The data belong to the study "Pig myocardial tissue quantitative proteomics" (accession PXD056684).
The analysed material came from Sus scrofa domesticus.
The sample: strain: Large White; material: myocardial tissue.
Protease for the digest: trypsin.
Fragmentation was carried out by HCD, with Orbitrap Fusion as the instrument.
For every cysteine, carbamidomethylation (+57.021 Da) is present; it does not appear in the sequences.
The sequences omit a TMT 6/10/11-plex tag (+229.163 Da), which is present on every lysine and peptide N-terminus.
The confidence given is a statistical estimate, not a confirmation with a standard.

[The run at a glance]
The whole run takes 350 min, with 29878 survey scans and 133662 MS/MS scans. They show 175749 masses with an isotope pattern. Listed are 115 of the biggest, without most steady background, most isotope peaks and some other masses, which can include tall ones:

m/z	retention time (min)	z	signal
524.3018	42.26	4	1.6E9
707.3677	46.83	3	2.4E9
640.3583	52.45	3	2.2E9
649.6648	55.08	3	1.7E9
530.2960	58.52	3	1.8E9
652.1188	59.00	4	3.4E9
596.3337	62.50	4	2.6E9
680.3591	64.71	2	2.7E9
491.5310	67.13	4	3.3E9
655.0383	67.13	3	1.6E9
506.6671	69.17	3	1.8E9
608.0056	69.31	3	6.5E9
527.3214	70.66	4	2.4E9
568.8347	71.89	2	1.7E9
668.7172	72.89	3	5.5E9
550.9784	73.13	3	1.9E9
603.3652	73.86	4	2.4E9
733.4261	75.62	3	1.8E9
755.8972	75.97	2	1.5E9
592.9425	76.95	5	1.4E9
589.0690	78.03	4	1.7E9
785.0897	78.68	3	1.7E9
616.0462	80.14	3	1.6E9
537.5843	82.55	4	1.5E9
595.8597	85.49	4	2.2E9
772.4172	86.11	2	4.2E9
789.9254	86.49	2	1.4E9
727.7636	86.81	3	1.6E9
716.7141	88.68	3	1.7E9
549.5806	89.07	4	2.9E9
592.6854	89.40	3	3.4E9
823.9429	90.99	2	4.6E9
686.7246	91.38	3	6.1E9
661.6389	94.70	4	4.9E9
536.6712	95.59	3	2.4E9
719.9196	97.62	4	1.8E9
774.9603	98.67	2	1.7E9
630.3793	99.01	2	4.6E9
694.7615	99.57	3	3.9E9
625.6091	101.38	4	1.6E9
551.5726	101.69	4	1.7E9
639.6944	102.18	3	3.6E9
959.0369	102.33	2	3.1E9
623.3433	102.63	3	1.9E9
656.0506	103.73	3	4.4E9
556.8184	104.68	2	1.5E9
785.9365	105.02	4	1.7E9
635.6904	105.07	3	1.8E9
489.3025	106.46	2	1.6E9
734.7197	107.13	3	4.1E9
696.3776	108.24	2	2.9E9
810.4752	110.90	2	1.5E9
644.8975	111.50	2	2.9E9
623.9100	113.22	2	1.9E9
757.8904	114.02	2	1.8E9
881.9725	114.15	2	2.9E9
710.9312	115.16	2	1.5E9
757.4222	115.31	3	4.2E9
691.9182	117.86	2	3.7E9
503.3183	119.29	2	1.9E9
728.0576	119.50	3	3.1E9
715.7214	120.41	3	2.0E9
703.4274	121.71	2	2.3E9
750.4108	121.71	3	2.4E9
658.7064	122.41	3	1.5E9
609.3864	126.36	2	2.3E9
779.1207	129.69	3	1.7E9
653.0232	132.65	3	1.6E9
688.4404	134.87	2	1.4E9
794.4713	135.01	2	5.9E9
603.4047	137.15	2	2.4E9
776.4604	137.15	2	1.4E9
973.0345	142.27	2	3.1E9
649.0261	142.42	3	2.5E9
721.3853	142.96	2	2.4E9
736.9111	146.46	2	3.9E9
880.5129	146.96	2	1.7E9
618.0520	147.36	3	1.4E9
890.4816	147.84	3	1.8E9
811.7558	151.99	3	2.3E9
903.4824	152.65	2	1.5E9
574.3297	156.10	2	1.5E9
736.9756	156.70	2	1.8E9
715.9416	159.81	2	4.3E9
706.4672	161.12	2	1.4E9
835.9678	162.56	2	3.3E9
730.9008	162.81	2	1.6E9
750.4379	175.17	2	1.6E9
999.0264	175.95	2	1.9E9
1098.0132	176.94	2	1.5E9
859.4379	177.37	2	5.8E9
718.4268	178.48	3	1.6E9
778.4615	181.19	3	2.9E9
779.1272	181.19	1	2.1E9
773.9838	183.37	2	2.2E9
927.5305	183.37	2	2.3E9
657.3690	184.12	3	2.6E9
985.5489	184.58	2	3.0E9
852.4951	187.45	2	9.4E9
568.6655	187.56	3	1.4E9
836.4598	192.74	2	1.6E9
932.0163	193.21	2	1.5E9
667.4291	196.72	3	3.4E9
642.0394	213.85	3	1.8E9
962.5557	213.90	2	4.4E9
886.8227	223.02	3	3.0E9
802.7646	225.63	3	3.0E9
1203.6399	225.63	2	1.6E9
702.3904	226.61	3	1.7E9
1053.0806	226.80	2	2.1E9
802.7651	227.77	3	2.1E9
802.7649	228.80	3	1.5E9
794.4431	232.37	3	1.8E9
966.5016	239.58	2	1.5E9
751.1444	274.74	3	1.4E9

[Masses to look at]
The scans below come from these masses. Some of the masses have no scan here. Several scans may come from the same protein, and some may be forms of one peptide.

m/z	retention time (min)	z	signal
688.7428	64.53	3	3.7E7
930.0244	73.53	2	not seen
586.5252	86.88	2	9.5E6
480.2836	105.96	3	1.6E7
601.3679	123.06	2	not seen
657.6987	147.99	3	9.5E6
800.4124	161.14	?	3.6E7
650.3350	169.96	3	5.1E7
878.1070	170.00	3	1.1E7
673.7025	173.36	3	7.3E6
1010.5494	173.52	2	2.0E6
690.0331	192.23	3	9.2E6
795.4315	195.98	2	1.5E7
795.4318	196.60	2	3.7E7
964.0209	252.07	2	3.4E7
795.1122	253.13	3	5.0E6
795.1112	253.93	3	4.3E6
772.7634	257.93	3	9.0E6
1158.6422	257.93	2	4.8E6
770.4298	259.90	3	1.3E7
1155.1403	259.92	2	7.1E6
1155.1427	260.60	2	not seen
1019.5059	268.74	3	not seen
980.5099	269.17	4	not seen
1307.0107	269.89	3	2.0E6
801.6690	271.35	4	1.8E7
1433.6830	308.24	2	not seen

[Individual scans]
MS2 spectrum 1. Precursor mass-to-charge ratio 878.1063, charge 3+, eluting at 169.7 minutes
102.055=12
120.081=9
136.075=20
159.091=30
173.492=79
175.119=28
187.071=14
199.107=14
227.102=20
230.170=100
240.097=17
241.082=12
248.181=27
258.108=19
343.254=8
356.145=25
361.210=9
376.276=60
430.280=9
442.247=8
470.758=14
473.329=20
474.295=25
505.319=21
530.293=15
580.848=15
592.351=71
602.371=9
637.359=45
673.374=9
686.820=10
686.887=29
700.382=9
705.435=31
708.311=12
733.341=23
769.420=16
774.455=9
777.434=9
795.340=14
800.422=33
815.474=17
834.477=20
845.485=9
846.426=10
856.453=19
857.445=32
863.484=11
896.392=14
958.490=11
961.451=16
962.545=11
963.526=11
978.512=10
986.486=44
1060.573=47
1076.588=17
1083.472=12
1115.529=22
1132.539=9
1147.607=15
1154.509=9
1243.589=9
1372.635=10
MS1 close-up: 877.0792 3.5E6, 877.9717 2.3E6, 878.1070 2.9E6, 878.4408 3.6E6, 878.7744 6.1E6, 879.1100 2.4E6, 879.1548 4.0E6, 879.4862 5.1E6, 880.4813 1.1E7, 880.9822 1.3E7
Peak annotations:
376.276,y1
505.319,y2
592.351,y3
705.435,y4
834.477,y5
963.526,y6
1060.573,y7
1147.607,y8
361.210,b1
474.295,b2
637.359,b3
800.422,b4
857.445,b5
986.486,b6
1115.529,b7
1243.589,b8
1372.635,b9
958.490,a6
356.145,int. PEE
102.055,E immonium
136.075,Y immonium
230.170,cleaved tag
Proposed sequence: MLYYGEEQELSPEEISEK
Probability: 0.99
Protein: Laminin subunit alpha-4 (A0A4X1V4N3)

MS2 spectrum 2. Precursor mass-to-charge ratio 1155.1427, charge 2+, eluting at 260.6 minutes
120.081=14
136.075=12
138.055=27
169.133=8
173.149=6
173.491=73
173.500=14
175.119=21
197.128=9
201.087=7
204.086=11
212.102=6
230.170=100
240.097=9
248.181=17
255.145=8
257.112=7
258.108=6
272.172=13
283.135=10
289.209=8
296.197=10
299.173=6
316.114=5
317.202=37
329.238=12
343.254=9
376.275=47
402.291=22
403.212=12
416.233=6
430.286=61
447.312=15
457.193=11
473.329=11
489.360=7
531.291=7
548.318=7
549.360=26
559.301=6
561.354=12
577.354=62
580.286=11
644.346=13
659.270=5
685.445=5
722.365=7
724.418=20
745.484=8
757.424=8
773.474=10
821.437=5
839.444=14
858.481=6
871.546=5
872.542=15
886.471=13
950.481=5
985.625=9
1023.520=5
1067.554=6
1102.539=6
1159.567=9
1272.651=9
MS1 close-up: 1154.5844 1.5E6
Peak annotations:
376.275,y1
447.312,y2
561.354,y3
724.418,y4
839.444,y5
1067.554,y7
317.202,b1
430.286,b2
577.354,b3
773.474,b5
872.542,b6
985.625,b7
821.437,y5-H2O
289.209,a1
402.291,a2
549.360,a3
745.484,a5
169.133,int. PV-CO
197.128,int. PV
240.097,int. EQ-H2O
258.108,int. EQ
296.197,int. PVV
120.081,F immonium
136.075,Y immonium
230.170,cleaved tag
Proposed sequence: SLFPVVLEQLDDYNAK
Probability: 0.99
Protein: Laminin subunit alpha-4 (A0A4X1V4N3)

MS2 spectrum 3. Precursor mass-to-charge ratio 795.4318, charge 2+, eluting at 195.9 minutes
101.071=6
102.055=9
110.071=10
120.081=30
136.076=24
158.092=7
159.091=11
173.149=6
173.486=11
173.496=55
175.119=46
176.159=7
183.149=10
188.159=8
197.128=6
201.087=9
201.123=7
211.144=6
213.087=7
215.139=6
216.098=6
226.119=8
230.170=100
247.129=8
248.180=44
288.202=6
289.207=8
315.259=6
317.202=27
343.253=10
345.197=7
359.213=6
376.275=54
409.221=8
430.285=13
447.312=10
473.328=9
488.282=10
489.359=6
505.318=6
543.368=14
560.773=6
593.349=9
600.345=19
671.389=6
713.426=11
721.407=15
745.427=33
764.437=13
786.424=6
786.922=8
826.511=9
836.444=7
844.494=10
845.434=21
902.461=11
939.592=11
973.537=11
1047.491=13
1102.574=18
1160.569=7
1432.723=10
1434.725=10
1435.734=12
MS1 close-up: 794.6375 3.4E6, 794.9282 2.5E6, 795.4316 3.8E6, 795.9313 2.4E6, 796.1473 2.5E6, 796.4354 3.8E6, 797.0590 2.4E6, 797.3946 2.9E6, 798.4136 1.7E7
Peak annotations:
175.119,y1
488.282,y4
845.434,y7
1047.491,y9
1160.569,y10
317.202,b1
430.285,b2
543.368,b3
745.427,b5
844.494,b6
973.537,b7
1102.574,b8
158.092,y1-NH3
289.207,a1
786.424,prec-H2O++
786.922,prec-NH3++
102.055,E immonium
230.170,cleaved tag
Proposed sequence: SLLSDVEELAER
Probability: 0.99
Protein: Laminin subunit alpha-4 (A0A4X1V4N3)

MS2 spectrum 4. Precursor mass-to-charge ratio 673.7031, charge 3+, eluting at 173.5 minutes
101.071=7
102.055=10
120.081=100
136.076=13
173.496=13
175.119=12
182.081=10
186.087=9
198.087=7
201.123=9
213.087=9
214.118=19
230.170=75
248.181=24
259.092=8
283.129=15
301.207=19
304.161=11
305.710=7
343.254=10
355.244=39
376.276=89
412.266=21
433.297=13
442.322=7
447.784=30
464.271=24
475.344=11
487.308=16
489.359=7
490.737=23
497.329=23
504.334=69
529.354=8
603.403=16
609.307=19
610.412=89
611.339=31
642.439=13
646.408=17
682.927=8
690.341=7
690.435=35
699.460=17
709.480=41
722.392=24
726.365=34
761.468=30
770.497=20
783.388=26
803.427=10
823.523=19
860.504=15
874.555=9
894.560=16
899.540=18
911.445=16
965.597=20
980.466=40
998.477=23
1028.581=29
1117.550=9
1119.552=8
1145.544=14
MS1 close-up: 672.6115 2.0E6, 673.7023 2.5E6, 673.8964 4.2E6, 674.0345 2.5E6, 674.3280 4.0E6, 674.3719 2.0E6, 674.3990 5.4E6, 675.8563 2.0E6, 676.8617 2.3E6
Peak annotations:
376.276,y1
504.334,y2
603.403,y3
690.435,y4
761.468,y5
874.555,y6
301.207,b1
464.271,b2
611.339,b3
726.365,b4
783.388,b5
911.445,b6
998.477,b7
1145.544,b8
487.308,y2-NH3
980.466,b7-H2O
1117.550,a8
186.087,int. GQ
101.071,Q immonium
120.081,F immonium
136.076,Y immonium
230.170,cleaved tag
Proposed sequence: AYFN[Deamidated]GQSFIASVQK
Probability: 0.99
Protein: Laminin subunit alpha-4 (A0A4X1V4N3)

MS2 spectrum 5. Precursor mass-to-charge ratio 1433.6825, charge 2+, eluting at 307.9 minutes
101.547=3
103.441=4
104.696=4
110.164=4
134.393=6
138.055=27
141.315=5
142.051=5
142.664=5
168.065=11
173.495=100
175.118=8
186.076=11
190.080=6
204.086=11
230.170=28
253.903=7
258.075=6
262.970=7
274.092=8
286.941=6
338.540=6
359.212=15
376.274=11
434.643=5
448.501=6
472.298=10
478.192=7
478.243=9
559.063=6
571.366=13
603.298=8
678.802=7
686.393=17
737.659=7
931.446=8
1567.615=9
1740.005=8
Peak annotations:
175.118,y1
603.298,y4
931.446,y7
359.212,b1
472.298,b2
571.366,b3
686.393,b4
230.170,cleaved tag
Proposed sequence: ELVDEEADEAYELLSQAENWQR
Probability: 0.90
Protein: Laminin subunit alpha-4 (A0A4X1V4N3)

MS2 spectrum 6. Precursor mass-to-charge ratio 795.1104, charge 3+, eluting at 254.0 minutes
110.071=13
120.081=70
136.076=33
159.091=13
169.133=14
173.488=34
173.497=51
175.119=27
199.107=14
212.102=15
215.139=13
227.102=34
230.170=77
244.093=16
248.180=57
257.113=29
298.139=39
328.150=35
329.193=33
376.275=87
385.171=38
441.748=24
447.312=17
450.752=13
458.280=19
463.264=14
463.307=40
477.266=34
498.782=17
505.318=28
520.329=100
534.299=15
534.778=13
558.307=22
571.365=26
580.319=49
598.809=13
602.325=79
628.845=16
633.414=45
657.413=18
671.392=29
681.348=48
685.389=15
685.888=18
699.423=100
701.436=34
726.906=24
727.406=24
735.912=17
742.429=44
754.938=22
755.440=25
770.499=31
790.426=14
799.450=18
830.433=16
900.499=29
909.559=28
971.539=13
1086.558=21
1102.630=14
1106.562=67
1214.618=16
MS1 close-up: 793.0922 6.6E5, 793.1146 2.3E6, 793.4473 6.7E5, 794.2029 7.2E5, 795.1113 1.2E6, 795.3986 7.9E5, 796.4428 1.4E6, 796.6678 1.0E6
Peak annotations:
376.275,y1
463.307,y2
520.329,y3
633.414,y4
909.559,y6
558.307,b3
671.392,b4
742.429,b5
799.450,b6
900.499,b7
971.539,b8
1086.558,b9
1214.618,b10
120.081,F immonium
136.076,Y immonium
230.170,cleaved tag
Proposed sequence: QAELAGTADQFILYLGSK
Probability: 0.99
Protein: Laminin subunit alpha-4 (A0A4X1V4N3)

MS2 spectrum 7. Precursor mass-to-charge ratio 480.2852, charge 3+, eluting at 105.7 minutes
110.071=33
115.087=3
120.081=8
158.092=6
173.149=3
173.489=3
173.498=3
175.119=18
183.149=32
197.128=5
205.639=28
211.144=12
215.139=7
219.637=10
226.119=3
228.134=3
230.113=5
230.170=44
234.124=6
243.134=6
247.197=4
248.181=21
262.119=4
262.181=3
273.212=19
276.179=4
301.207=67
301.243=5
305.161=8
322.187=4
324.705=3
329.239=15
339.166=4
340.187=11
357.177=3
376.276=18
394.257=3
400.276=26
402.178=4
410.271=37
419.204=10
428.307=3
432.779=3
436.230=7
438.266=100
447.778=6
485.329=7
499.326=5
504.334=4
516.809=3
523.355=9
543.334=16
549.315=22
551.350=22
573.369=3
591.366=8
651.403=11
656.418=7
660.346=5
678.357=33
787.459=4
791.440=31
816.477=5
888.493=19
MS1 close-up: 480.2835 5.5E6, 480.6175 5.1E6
Peak annotations:
175.119,y1
322.187,y2
436.230,y3
549.315,y4
678.357,y5
791.440,y6
888.493,y7
301.207,b1
438.266,b2
219.637,b2++
551.350,b3
276.179,b3++
324.705,b4++
158.092,y1-NH3
305.161,y2-NH3
419.204,y3-NH3
660.346,y5-H2O
273.212,a1
410.271,a2
523.355,a3
183.149,int. LP-CO
211.144,int. LP
215.139,int. LE-CO
228.134,int. IN
234.124,int. NF-CO
243.134,int. LE
262.119,int. NF
339.166,int. EIN-H2O
340.187,int. PLE
357.177,int. EIN
110.071,H immonium
120.081,F immonium
230.170,cleaved tag
Proposed sequence: AHLPLEINFR
Probability: 0.99
Protein: Laminin subunit alpha-4 (A0A4X1V4N3)

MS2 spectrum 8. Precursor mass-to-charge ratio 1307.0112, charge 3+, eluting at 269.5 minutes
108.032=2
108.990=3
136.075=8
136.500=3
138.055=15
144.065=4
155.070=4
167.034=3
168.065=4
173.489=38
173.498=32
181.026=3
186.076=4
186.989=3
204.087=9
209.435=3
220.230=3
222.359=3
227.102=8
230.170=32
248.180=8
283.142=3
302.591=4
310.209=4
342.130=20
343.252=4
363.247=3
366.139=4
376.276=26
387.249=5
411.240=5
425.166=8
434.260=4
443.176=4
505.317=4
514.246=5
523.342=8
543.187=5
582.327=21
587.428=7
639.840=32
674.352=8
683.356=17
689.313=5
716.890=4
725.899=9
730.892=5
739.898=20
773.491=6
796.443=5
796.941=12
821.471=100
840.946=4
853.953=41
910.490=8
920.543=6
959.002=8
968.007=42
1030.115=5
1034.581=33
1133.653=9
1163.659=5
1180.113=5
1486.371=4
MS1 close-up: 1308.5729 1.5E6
Peak annotations:
376.276,y1
523.342,y2
821.471,y5
411.240,y5++
1034.581,y8
1133.653,y9
587.428,b1
773.491,b3
387.249,b3++
582.327,b7++
639.840,b8++
683.356,b9++
739.898,b10++
796.443,b11++
853.953,b12++
910.490,b13++
968.007,b14++
674.352,b9-H2O++
730.892,b10-H2O++
959.002,b14-H2O++
227.102,int. PE
342.130,int. DPE
443.176,int. PEDT
689.313,int. PEDTVF
136.075,Y immonium
230.170,cleaved tag
Proposed sequence: KGEFAGDDSLLDLDPEDTVFYVGGVPSNFK
Probability: 0.99
Protein: Laminin subunit alpha-4 (A0A4X1V4N3)

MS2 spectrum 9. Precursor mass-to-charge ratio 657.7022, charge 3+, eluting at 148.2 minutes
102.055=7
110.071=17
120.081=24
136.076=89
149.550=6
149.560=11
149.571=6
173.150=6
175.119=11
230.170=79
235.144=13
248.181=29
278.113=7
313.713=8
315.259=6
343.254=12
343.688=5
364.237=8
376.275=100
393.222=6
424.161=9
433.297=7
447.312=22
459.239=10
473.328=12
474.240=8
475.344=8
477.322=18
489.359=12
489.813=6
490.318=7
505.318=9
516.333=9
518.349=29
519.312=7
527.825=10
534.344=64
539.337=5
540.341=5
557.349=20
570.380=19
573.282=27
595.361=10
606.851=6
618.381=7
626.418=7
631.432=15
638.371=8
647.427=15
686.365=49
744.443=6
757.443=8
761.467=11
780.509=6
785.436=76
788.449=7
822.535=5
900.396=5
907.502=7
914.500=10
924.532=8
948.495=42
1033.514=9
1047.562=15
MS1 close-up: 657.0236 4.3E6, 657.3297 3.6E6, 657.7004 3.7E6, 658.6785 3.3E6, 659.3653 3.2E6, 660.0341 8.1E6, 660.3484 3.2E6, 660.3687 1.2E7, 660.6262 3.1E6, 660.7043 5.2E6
Peak annotations:
376.275,y1
477.322,y2
534.344,y3
647.427,y4
761.467,y5
924.532,y6
459.239,b2
573.282,b3
686.365,b4
785.436,b5
948.495,b6
1047.562,b7
516.333,y3-H2O
744.443,y5-NH3
907.502,y6-NH3
757.443,a5
278.113,int. YN
136.076,Y immonium
230.170,cleaved tag
Proposed sequence: NDNLVYVYNLGTK
Probability: 0.99
Protein: Laminin subunit alpha-4 (A0A4X1V4N3)
Further peaks fit a co-eluting peptide: LVDVEEM[Oxidation]NYLAAK [z=3] - y2 447.312, y3 518.349, b3 557.349, y4 631.432, b6 914.500

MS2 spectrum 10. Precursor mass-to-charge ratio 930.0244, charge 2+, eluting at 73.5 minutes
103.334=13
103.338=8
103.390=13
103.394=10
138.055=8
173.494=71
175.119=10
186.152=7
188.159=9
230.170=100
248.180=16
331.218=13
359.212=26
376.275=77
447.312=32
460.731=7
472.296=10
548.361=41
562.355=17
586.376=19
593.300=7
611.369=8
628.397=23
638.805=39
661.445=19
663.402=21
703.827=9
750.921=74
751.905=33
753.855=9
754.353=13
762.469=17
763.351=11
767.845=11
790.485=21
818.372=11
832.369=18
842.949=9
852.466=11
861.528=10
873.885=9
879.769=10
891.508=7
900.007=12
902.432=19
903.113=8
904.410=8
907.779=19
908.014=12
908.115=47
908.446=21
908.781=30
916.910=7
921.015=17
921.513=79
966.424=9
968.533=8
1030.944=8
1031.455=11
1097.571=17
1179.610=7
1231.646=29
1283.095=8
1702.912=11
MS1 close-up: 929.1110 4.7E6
Peak annotations:
376.275,y1
562.355,y2
663.402,y3
762.469,y4
891.508,y5
1231.646,y8
750.921,y10++
359.212,b1
472.296,b2
628.397,b3
968.533,b6
1097.571,b7
611.369,b3-NH3
1179.610,b8-NH3
331.218,a1
921.015,prec-H2O++
921.513,prec-NH3++
230.170,cleaved tag
Proposed sequence: ELRPNEEVTWK
Probability: 0.99
Protein: NADH dehydrogenase [ubiquinone] 1 beta subcomplex subunit 1 (A0A480JM54)

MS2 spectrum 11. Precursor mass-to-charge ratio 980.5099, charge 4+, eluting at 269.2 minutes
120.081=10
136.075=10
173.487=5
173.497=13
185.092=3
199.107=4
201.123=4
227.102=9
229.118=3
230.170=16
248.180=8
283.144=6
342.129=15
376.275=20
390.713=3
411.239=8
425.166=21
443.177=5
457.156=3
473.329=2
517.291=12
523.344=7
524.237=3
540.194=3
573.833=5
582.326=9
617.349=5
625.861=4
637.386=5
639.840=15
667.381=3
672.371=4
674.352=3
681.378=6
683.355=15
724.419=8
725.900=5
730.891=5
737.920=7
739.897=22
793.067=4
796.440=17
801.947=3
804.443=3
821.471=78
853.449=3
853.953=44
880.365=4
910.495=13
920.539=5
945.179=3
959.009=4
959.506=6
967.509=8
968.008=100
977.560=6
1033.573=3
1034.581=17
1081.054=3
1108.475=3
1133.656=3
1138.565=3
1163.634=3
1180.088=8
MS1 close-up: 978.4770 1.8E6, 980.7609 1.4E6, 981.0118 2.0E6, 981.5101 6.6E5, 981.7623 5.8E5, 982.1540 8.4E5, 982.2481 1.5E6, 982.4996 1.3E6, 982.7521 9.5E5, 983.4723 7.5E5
Same neutral mass as scan 8, in a different charge state and at about the same time. Recurring here: scan 8's b13++, b14++, y1, y2, y5, y5++, y8 and y9.
Peak annotations:
376.275,y1
523.344,y2
637.386,y3
724.419,y4
821.471,y5
411.239,y5++
920.539,y6
977.560,y7
1034.581,y8
1133.656,y9
1163.634,b7
582.326,b7++
639.840,b8++
683.355,b9++
739.897,b10++
796.440,b11++
853.953,b12++
910.495,b13++
968.008,b14++
1081.054,b16++
1138.565,b17++
804.443,y5-NH3
674.352,b9-H2O++
730.891,b10-H2O++
959.009,b14-H2O++
1180.088,b18-H2O++
185.092,int. PS
199.107,int. PE-CO
201.123,int. SL
227.102,int. PE
229.118,int. LD
342.129,int. DPE
443.177,int. PEDT
457.156,int. DPED
120.081,F immonium
136.075,Y immonium
230.170,cleaved tag
959.506,b14-H2O++ isotope
Proposed sequence: KGEFAGDDSLLDLDPEDTVFYVGGVPSNFK
Probability: 0.99
Protein: Laminin subunit alpha-4 (A0A4X1V4N3)

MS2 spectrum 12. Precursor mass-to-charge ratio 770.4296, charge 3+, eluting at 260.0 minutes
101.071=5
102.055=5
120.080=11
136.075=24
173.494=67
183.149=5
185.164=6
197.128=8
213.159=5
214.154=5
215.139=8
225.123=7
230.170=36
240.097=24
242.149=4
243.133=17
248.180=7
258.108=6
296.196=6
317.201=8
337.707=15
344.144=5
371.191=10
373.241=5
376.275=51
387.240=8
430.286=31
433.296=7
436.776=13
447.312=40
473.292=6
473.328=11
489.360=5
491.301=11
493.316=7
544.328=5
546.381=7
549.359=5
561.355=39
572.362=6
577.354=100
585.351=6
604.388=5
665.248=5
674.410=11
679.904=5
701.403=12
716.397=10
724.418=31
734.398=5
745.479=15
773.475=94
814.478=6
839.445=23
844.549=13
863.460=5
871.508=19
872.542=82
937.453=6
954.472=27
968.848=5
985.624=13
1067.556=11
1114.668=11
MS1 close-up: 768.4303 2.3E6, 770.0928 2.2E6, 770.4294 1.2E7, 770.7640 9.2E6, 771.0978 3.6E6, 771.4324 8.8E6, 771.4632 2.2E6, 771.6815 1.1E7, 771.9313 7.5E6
The same neutral mass as scan 2, in a different charge state. Recurring here: that scan's b6, b7, y1, y2, y3, y4, y5 and y7.
Peak annotations:
376.275,y1
447.312,y2
561.355,y3
724.418,y4
839.445,y5
954.472,y6
1067.556,y7
317.201,b1
430.286,b2
577.354,b3
674.410,b4
773.475,b5
872.542,b6
985.624,b7
1114.668,b8
544.328,y3-NH3
937.453,y6-NH3
549.359,a3
745.479,a5
844.549,a6
185.164,int. VL-CO
197.128,int. PV
213.159,int. VL
214.154,int. QL-CO
215.139,int. LE-CO
225.123,int. LE-H2O
240.097,int. EQ-H2O
242.149,int. QL
243.133,int. LE
258.108,int. EQ
296.196,int. PVV
344.144,int. LDD
371.191,int. LEQ
101.071,Q immonium
102.055,E immonium
120.080,F immonium
136.075,Y immonium
230.170,cleaved tag
Proposed sequence: SLFPVVLEQLDDYNAK
Probability: 0.99
Protein: Laminin subunit alpha-4 (A0A4X1V4N3)

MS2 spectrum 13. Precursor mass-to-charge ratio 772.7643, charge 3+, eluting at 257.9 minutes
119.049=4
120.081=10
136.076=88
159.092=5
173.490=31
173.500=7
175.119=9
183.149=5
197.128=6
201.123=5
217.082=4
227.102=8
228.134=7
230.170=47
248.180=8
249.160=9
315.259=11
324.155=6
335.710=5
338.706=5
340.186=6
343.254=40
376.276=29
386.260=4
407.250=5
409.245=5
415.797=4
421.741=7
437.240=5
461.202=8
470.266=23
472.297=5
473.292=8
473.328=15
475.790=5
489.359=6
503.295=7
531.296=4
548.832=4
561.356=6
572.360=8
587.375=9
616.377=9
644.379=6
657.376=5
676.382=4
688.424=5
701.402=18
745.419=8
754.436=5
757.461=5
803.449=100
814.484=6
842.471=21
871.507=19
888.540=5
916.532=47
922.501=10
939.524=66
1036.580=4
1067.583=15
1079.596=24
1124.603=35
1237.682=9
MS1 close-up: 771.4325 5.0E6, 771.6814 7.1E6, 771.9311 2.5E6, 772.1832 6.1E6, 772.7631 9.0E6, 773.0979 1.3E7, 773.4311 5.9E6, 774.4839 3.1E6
Peak annotations:
175.119,y1
503.295,y4
616.377,y5
745.419,y6
842.471,y7
421.741,y7++
939.524,y8
470.266,y8++
1067.583,y10
1124.603,y11
1237.682,y12
343.254,b1
587.375,b3
688.424,b4
803.449,b5
916.532,b6
1079.596,b7
922.501,y8-NH3
315.259,a1
888.540,a6
217.082,int. TD
227.102,int. PE
228.134,int. IGG
324.155,int. PPE
340.186,int. PEI
437.240,int. PPEI
461.202,int. PFTD
120.081,F immonium
136.076,Y immonium
230.170,cleaved tag
Proposed sequence: IPFTDIYIGGAPPEILQSR
Probability: 0.99
Protein: Laminin subunit alpha-4 (A0A4X1V4N3)
Further peaks fit a co-eluting peptide: ATAVELGYLTAEQFDEWVKPK [z=4] - y1 376.276, b3 473.292, y2 473.328, b4 572.360, b5 701.402, b6 814.484, b7 871.507

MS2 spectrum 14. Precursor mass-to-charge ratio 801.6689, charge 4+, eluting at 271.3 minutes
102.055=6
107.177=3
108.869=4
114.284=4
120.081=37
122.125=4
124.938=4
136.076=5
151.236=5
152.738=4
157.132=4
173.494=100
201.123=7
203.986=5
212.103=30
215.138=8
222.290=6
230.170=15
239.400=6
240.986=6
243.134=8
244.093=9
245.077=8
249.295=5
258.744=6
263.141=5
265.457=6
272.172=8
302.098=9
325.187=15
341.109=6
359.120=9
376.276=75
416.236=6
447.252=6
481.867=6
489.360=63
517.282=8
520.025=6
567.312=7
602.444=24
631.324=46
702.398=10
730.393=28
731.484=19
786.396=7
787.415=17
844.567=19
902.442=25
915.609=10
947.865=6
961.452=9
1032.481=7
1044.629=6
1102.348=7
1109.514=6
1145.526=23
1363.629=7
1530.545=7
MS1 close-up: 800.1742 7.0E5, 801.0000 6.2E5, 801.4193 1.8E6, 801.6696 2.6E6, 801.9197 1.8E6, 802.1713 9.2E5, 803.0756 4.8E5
Peak annotations: nothing assigned
Proposed sequence: unknown
Seems to contain ions of: DATNVGDEGGFAPNILENNEALELLK [z=4] - y1 376.276, b2 416.236, y2 489.360, b3 517.282, y3 602.444, b4 631.324, b5 730.393, y4 731.484, b6 787.415, y5 844.567, b7 902.442, y6 915.609, b10 1145.526, b12 1363.629

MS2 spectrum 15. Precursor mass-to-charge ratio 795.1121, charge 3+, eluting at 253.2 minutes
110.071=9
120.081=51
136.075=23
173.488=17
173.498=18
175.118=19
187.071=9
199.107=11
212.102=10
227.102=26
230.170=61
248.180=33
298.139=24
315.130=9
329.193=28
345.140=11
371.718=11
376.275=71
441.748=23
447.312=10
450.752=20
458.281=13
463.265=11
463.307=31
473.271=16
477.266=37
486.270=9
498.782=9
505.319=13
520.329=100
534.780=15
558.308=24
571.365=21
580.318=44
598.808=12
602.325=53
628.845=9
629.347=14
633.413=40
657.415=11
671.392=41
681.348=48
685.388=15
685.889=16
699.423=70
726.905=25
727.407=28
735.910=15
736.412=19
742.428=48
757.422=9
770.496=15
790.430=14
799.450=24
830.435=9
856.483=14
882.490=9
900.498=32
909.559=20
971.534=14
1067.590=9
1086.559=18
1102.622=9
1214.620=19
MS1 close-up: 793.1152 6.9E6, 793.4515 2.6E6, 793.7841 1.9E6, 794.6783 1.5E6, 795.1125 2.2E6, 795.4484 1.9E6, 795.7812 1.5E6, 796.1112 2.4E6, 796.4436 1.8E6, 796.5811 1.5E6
The same precursor as scan 6. Shared peaks include scan 6's b8, b9, b10, y1, y2, y3, y4 and y6.
Peak annotations:
376.275,y1
463.307,y2
520.329,y3
633.413,y4
909.559,y6
558.308,b3
671.392,b4
742.428,b5
799.450,b6
900.498,b7
971.534,b8
1086.559,b9
1214.620,b10
882.490,b7-H2O
315.130,int. ADQ
345.140,int. GTAD
120.081,F immonium
136.075,Y immonium
230.170,cleaved tag
Proposed sequence: QAELAGTADQFILYLGSK
Probability: 0.99
Protein: Laminin subunit alpha-4 (A0A4X1V4N3)

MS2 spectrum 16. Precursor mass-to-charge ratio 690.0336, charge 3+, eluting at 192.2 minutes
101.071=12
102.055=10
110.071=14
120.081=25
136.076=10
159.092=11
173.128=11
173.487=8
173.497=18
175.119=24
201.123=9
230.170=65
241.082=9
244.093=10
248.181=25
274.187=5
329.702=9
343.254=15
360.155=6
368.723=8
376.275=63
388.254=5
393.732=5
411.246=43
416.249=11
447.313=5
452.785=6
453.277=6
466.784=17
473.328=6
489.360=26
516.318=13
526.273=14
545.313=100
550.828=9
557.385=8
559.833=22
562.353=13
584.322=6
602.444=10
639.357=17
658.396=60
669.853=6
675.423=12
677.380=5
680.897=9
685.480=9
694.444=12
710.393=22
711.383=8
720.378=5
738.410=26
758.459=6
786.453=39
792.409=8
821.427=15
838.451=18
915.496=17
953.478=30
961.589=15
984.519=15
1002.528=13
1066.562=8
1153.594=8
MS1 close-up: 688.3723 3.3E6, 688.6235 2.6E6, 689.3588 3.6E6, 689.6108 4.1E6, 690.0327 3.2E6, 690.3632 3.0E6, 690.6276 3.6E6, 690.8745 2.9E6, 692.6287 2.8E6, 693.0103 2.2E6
Peak annotations:
175.119,y1
274.187,y2
411.246,y3
526.273,y4
639.357,y5
710.393,y6
838.451,y7
953.478,y8
1066.562,y9
1153.594,y10
343.254,b1
545.313,b3
658.396,b4
786.453,b5
915.496,b6
1002.528,b7
821.427,y7-NH3
984.519,b7-H2O
758.459,a5
173.128,int. SL-CO
201.123,int. SL
244.093,int. DQ
101.071,Q immonium
102.055,E immonium
110.071,H immonium
230.170,cleaved tag
Proposed sequence: LSDLQESLDQALDHVR
Probability: 0.99
Protein: Laminin subunit alpha-4 (A0A4X1V4N3)

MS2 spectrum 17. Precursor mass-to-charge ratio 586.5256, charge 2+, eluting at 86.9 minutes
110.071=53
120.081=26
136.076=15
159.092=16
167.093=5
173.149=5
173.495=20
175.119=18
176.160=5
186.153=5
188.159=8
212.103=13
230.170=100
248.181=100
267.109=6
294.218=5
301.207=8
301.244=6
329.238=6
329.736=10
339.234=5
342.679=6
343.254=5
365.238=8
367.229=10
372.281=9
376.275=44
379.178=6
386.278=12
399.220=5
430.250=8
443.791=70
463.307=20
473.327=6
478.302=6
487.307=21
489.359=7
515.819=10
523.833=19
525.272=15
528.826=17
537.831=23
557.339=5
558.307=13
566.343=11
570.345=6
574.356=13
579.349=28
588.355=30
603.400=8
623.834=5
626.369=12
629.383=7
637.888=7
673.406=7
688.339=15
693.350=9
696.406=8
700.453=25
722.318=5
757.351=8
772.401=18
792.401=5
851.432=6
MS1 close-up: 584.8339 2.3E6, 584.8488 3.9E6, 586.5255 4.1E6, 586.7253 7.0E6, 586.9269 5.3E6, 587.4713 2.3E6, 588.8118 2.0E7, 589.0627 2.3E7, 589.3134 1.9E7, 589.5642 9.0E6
Peak annotations: nothing assigned
Proposed sequence: no reliable match

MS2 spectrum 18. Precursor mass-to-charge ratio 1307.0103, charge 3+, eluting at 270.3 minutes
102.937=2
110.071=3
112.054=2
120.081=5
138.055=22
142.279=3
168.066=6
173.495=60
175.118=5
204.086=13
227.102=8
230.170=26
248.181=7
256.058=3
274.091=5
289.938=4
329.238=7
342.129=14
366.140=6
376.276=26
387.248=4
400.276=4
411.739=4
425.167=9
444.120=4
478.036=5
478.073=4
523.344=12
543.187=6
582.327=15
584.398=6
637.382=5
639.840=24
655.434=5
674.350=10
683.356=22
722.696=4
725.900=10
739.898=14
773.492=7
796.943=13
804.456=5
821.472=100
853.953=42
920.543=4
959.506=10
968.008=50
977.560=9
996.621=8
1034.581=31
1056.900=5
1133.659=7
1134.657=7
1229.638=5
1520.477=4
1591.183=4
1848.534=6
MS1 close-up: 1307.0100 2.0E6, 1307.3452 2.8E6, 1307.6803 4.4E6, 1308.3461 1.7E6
The same neutral mass as scan 11, at another charge. The peaks in common include that scan's b14++, y1, y2, y3, y5, y7, y8 and y9.
Peak annotations:
376.276,y1
523.344,y2
637.382,y3
821.472,y5
977.560,y7
1034.581,y8
1133.659,y9
773.492,b3
387.248,b3++
582.327,b7++
639.840,b8++
683.356,b9++
739.898,b10++
853.953,b12++
968.008,b14++
674.350,b9-H2O++
227.102,int. PE
342.129,int. DPE
120.081,F immonium
230.170,cleaved tag
1134.657,y9 isotope
Proposed sequence: KGEFAGDDSLLDLDPEDTVFYVGGVPSNFK
Probability: 0.99
Protein: Laminin subunit alpha-4 (A0A4X1V4N3)

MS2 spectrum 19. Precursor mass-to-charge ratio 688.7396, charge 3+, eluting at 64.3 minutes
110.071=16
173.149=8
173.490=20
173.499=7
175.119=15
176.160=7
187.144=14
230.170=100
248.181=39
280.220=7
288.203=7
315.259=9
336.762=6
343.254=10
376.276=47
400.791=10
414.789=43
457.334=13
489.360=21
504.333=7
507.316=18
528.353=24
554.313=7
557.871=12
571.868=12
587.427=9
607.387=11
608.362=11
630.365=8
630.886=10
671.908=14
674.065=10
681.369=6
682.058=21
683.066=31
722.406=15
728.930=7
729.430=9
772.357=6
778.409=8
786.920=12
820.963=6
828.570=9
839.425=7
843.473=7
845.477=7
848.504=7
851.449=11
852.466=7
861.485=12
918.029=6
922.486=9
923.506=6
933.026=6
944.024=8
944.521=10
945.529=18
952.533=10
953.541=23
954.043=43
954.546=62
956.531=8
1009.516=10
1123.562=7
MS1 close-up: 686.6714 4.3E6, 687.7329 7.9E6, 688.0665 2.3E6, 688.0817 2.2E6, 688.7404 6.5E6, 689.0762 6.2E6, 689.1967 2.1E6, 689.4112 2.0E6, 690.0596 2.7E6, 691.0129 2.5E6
Peak annotations:
376.276,y1
507.316,y2
608.362,y3
722.406,y4
851.449,y5
922.486,y6
1009.516,y7
1123.562,y8
587.427,b1
828.570,b3
414.789,b3++
528.353,b5++
571.868,b6++
607.387,b7++
671.908,b8++
728.930,b9++
683.066,prec-NH3+++
230.170,cleaved tag
729.430,b9++ isotope
Proposed sequence: KIQINSAENTMK
Probability: 0.99
Protein: Laminin subunit alpha-4 (A0A4X1V4N3)

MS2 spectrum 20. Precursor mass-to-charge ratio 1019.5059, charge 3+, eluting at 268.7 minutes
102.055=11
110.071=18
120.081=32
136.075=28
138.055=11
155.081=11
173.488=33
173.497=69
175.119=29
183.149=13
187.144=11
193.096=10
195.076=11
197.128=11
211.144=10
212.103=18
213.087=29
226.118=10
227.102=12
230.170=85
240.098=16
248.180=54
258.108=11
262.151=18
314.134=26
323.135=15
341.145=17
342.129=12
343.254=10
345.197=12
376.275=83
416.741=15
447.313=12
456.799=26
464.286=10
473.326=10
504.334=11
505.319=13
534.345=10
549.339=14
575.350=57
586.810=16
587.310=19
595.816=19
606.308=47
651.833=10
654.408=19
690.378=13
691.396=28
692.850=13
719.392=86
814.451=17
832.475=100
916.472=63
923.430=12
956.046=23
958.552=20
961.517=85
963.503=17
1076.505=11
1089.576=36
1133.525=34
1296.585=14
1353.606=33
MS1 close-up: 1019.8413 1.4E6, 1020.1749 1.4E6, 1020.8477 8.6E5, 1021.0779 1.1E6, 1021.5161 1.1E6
Peak annotations:
175.119,y1
262.151,y2
575.350,y5
690.378,y6
916.472,y8
1076.505,y9
1133.525,y10
1296.585,y11
1353.606,y12
345.197,b1
606.308,b3
719.392,b4
832.475,b5
961.517,b6
1089.576,b7
691.396,a4
227.102,int. PE
240.098,int. EQ-H2O
258.108,int. EQ
342.129,int. PED
102.055,E immonium
120.081,F immonium
136.075,Y immonium
230.170,cleaved tag
Proposed sequence: DFNLLEQTETLGIGYGCPEDSLISR
Probability: 0.99
Protein: Laminin subunit alpha-4 (A0A4X1V4N3)

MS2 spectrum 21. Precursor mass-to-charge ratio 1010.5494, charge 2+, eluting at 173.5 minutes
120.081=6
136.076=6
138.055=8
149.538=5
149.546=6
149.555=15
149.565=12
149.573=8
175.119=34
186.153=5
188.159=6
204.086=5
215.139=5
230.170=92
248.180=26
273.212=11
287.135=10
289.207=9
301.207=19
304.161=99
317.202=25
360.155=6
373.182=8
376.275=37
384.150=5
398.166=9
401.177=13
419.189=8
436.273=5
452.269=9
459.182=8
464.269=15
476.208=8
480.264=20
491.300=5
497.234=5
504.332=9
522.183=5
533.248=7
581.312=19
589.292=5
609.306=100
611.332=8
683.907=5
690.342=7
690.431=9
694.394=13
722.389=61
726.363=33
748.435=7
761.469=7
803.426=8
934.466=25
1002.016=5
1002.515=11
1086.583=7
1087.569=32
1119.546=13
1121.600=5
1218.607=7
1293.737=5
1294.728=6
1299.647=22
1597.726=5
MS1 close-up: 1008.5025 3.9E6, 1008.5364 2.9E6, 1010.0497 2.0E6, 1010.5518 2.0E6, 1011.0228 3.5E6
Peak annotations:
376.275,y1
504.332,y2
690.431,y4
761.469,y5
1293.737,y10
301.207,b1
464.269,b2
611.332,b3
726.363,b4
273.212,a1
436.273,a2
120.081,F immonium
136.076,Y immonium
230.170,cleaved tag
Proposed sequence: AYFN[Deamidated]GQSFIASVQK picked at isotope +1
Probability: 0.75
Protein: Laminin subunit alpha-4 (A0A4X1V4N3), if the peptide is right

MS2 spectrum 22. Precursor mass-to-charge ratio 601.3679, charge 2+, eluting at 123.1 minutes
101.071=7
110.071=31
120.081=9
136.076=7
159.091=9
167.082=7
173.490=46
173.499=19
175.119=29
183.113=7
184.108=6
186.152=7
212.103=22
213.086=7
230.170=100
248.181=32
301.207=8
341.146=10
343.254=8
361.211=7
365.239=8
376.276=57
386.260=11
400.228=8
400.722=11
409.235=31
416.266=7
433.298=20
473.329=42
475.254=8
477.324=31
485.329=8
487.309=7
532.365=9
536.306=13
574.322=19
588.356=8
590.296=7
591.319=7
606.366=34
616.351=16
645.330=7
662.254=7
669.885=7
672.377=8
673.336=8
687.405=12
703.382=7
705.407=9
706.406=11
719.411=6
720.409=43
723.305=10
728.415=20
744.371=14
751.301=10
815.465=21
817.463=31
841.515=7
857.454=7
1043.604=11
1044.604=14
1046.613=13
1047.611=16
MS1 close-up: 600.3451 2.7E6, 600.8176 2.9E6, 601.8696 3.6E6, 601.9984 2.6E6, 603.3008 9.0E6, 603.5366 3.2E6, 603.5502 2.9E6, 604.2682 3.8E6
Peak annotations:
175.119,y1
361.211,b1
475.254,b2
574.322,b3
687.405,b4
815.465,b5
101.071,Q immonium
230.170,cleaved tag
Proposed sequence: MNVLQIVR
Probability: 0.90
Protein: NADH dehydrogenase [ubiquinone] 1 beta subcomplex subunit 1 (A0A480JM54)

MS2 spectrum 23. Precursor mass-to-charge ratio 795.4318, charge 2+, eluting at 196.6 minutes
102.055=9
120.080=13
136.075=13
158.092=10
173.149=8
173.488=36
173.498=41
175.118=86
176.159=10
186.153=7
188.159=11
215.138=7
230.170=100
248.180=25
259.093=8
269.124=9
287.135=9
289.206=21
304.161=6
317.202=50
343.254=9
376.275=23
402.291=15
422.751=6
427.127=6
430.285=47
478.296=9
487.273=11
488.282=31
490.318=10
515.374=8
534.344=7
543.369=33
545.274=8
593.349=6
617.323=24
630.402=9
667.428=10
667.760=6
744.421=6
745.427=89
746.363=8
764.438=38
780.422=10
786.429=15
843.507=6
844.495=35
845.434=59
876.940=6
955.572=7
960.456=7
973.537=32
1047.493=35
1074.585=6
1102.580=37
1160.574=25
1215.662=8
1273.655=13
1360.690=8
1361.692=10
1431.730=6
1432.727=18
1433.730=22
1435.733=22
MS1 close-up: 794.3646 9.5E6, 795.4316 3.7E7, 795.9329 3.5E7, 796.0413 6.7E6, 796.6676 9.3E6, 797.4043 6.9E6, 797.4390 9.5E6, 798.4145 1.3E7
Same precursor as scan 3. The peaks in common include that scan's b6, b7, b8, y1, y4, y7, y9 and y10.
Peak annotations:
175.118,y1
304.161,y2
488.282,y4
617.323,y5
746.363,y6
845.434,y7
960.456,y8
1047.493,y9
1160.574,y10
1273.655,y11
317.202,b1
430.285,b2
543.369,b3
630.402,b4
745.427,b5
844.495,b6
973.537,b7
1102.580,b8
1215.662,b9
158.092,y1-NH3
287.135,y2-NH3
289.206,a1
402.291,a2
515.374,a3
1074.585,a8
786.429,prec-H2O++
259.093,int. EE
102.055,E immonium
230.170,cleaved tag
Proposed sequence: SLLSDVEELAER
Probability: 0.99
Protein: Laminin subunit alpha-4 (A0A4X1V4N3)

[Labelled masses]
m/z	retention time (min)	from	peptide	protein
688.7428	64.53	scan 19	KIQINSAENTMK	Laminin subunit alpha-4 (A0A4X1V4N3)
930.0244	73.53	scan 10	ELRPNEEVTWK	NADH dehydrogenase [ubiquinone] 1 beta subcomplex subunit 1 (A0A480JM54)
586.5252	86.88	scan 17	unassigned	-
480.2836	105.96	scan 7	AHLPLEINFR	Laminin subunit alpha-4 (A0A4X1V4N3)
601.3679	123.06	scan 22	MNVLQIVR	NADH dehydrogenase [ubiquinone] 1 beta subcomplex subunit 1 (A0A480JM54)
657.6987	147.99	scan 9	NDNLVYVYNLGTK	Laminin subunit alpha-4 (A0A4X1V4N3)
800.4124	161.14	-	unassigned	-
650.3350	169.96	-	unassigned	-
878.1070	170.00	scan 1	MLYYGEEQELSPEEISEK	Laminin subunit alpha-4 (A0A4X1V4N3)
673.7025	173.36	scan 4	AYFN[Deamidated]GQSFIASVQK	Laminin subunit alpha-4 (A0A4X1V4N3)
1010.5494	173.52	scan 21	AYFN[Deamidated]GQSFIASVQK picked at isotope +1 (uncertain)	Laminin subunit alpha-4 (A0A4X1V4N3), if the peptide is right
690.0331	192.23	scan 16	LSDLQESLDQALDHVR	Laminin subunit alpha-4 (A0A4X1V4N3)
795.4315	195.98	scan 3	SLLSDVEELAER	Laminin subunit alpha-4 (A0A4X1V4N3)
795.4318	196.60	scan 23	SLLSDVEELAER	Laminin subunit alpha-4 (A0A4X1V4N3)
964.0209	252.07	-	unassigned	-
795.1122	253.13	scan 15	QAELAGTADQFILYLGSK	Laminin subunit alpha-4 (A0A4X1V4N3)
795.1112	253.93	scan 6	QAELAGTADQFILYLGSK	Laminin subunit alpha-4 (A0A4X1V4N3)
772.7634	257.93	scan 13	IPFTDIYIGGAPPEILQSR	Laminin subunit alpha-4 (A0A4X1V4N3)
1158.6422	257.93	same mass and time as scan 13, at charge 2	IPFTDIYIGGAPPEILQSR	Laminin subunit alpha-4 (A0A4X1V4N3)
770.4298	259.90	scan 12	SLFPVVLEQLDDYNAK	Laminin subunit alpha-4 (A0A4X1V4N3)
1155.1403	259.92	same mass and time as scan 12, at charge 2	SLFPVVLEQLDDYNAK	Laminin subunit alpha-4 (A0A4X1V4N3)
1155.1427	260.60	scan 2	SLFPVVLEQLDDYNAK	Laminin subunit alpha-4 (A0A4X1V4N3)
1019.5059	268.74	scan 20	DFNLLEQTETLGIGYGCPEDSLISR	Laminin subunit alpha-4 (A0A4X1V4N3)
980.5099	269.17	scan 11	KGEFAGDDSLLDLDPEDTVFYVGGVPSNFK	Laminin subunit alpha-4 (A0A4X1V4N3)
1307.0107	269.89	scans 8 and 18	KGEFAGDDSLLDLDPEDTVFYVGGVPSNFK	Laminin subunit alpha-4 (A0A4X1V4N3)
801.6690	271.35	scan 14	unassigned	-
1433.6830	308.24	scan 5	ELVDEEADEAYELLSQAENWQR	Laminin subunit alpha-4 (A0A4X1V4N3)

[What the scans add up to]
- Scans 1, 2, 3, 4, 5, 6, 7, 8, 9, 11, 12, 13, 15, 16, 18, 19, 20 and 23: 13 peptides of Laminin subunit alpha-4 (A0A4X1V4N3). These scans cover residues 336-359, 402-419, 441-462, 469-500, 872-889, 902-914, 964-993, 1169-1187, 1191-1200, 1212-1236 and 1238-1251 of its 1824 residues. Scan 21 may belong here too.
- Scans 10 and 22: 2 peptides of NADH dehydrogenase [ubiquinone] 1 beta subcomplex subunit 1 (A0A480JM54). These scans cover residues 50-57 and 96-106 of its 106 residues.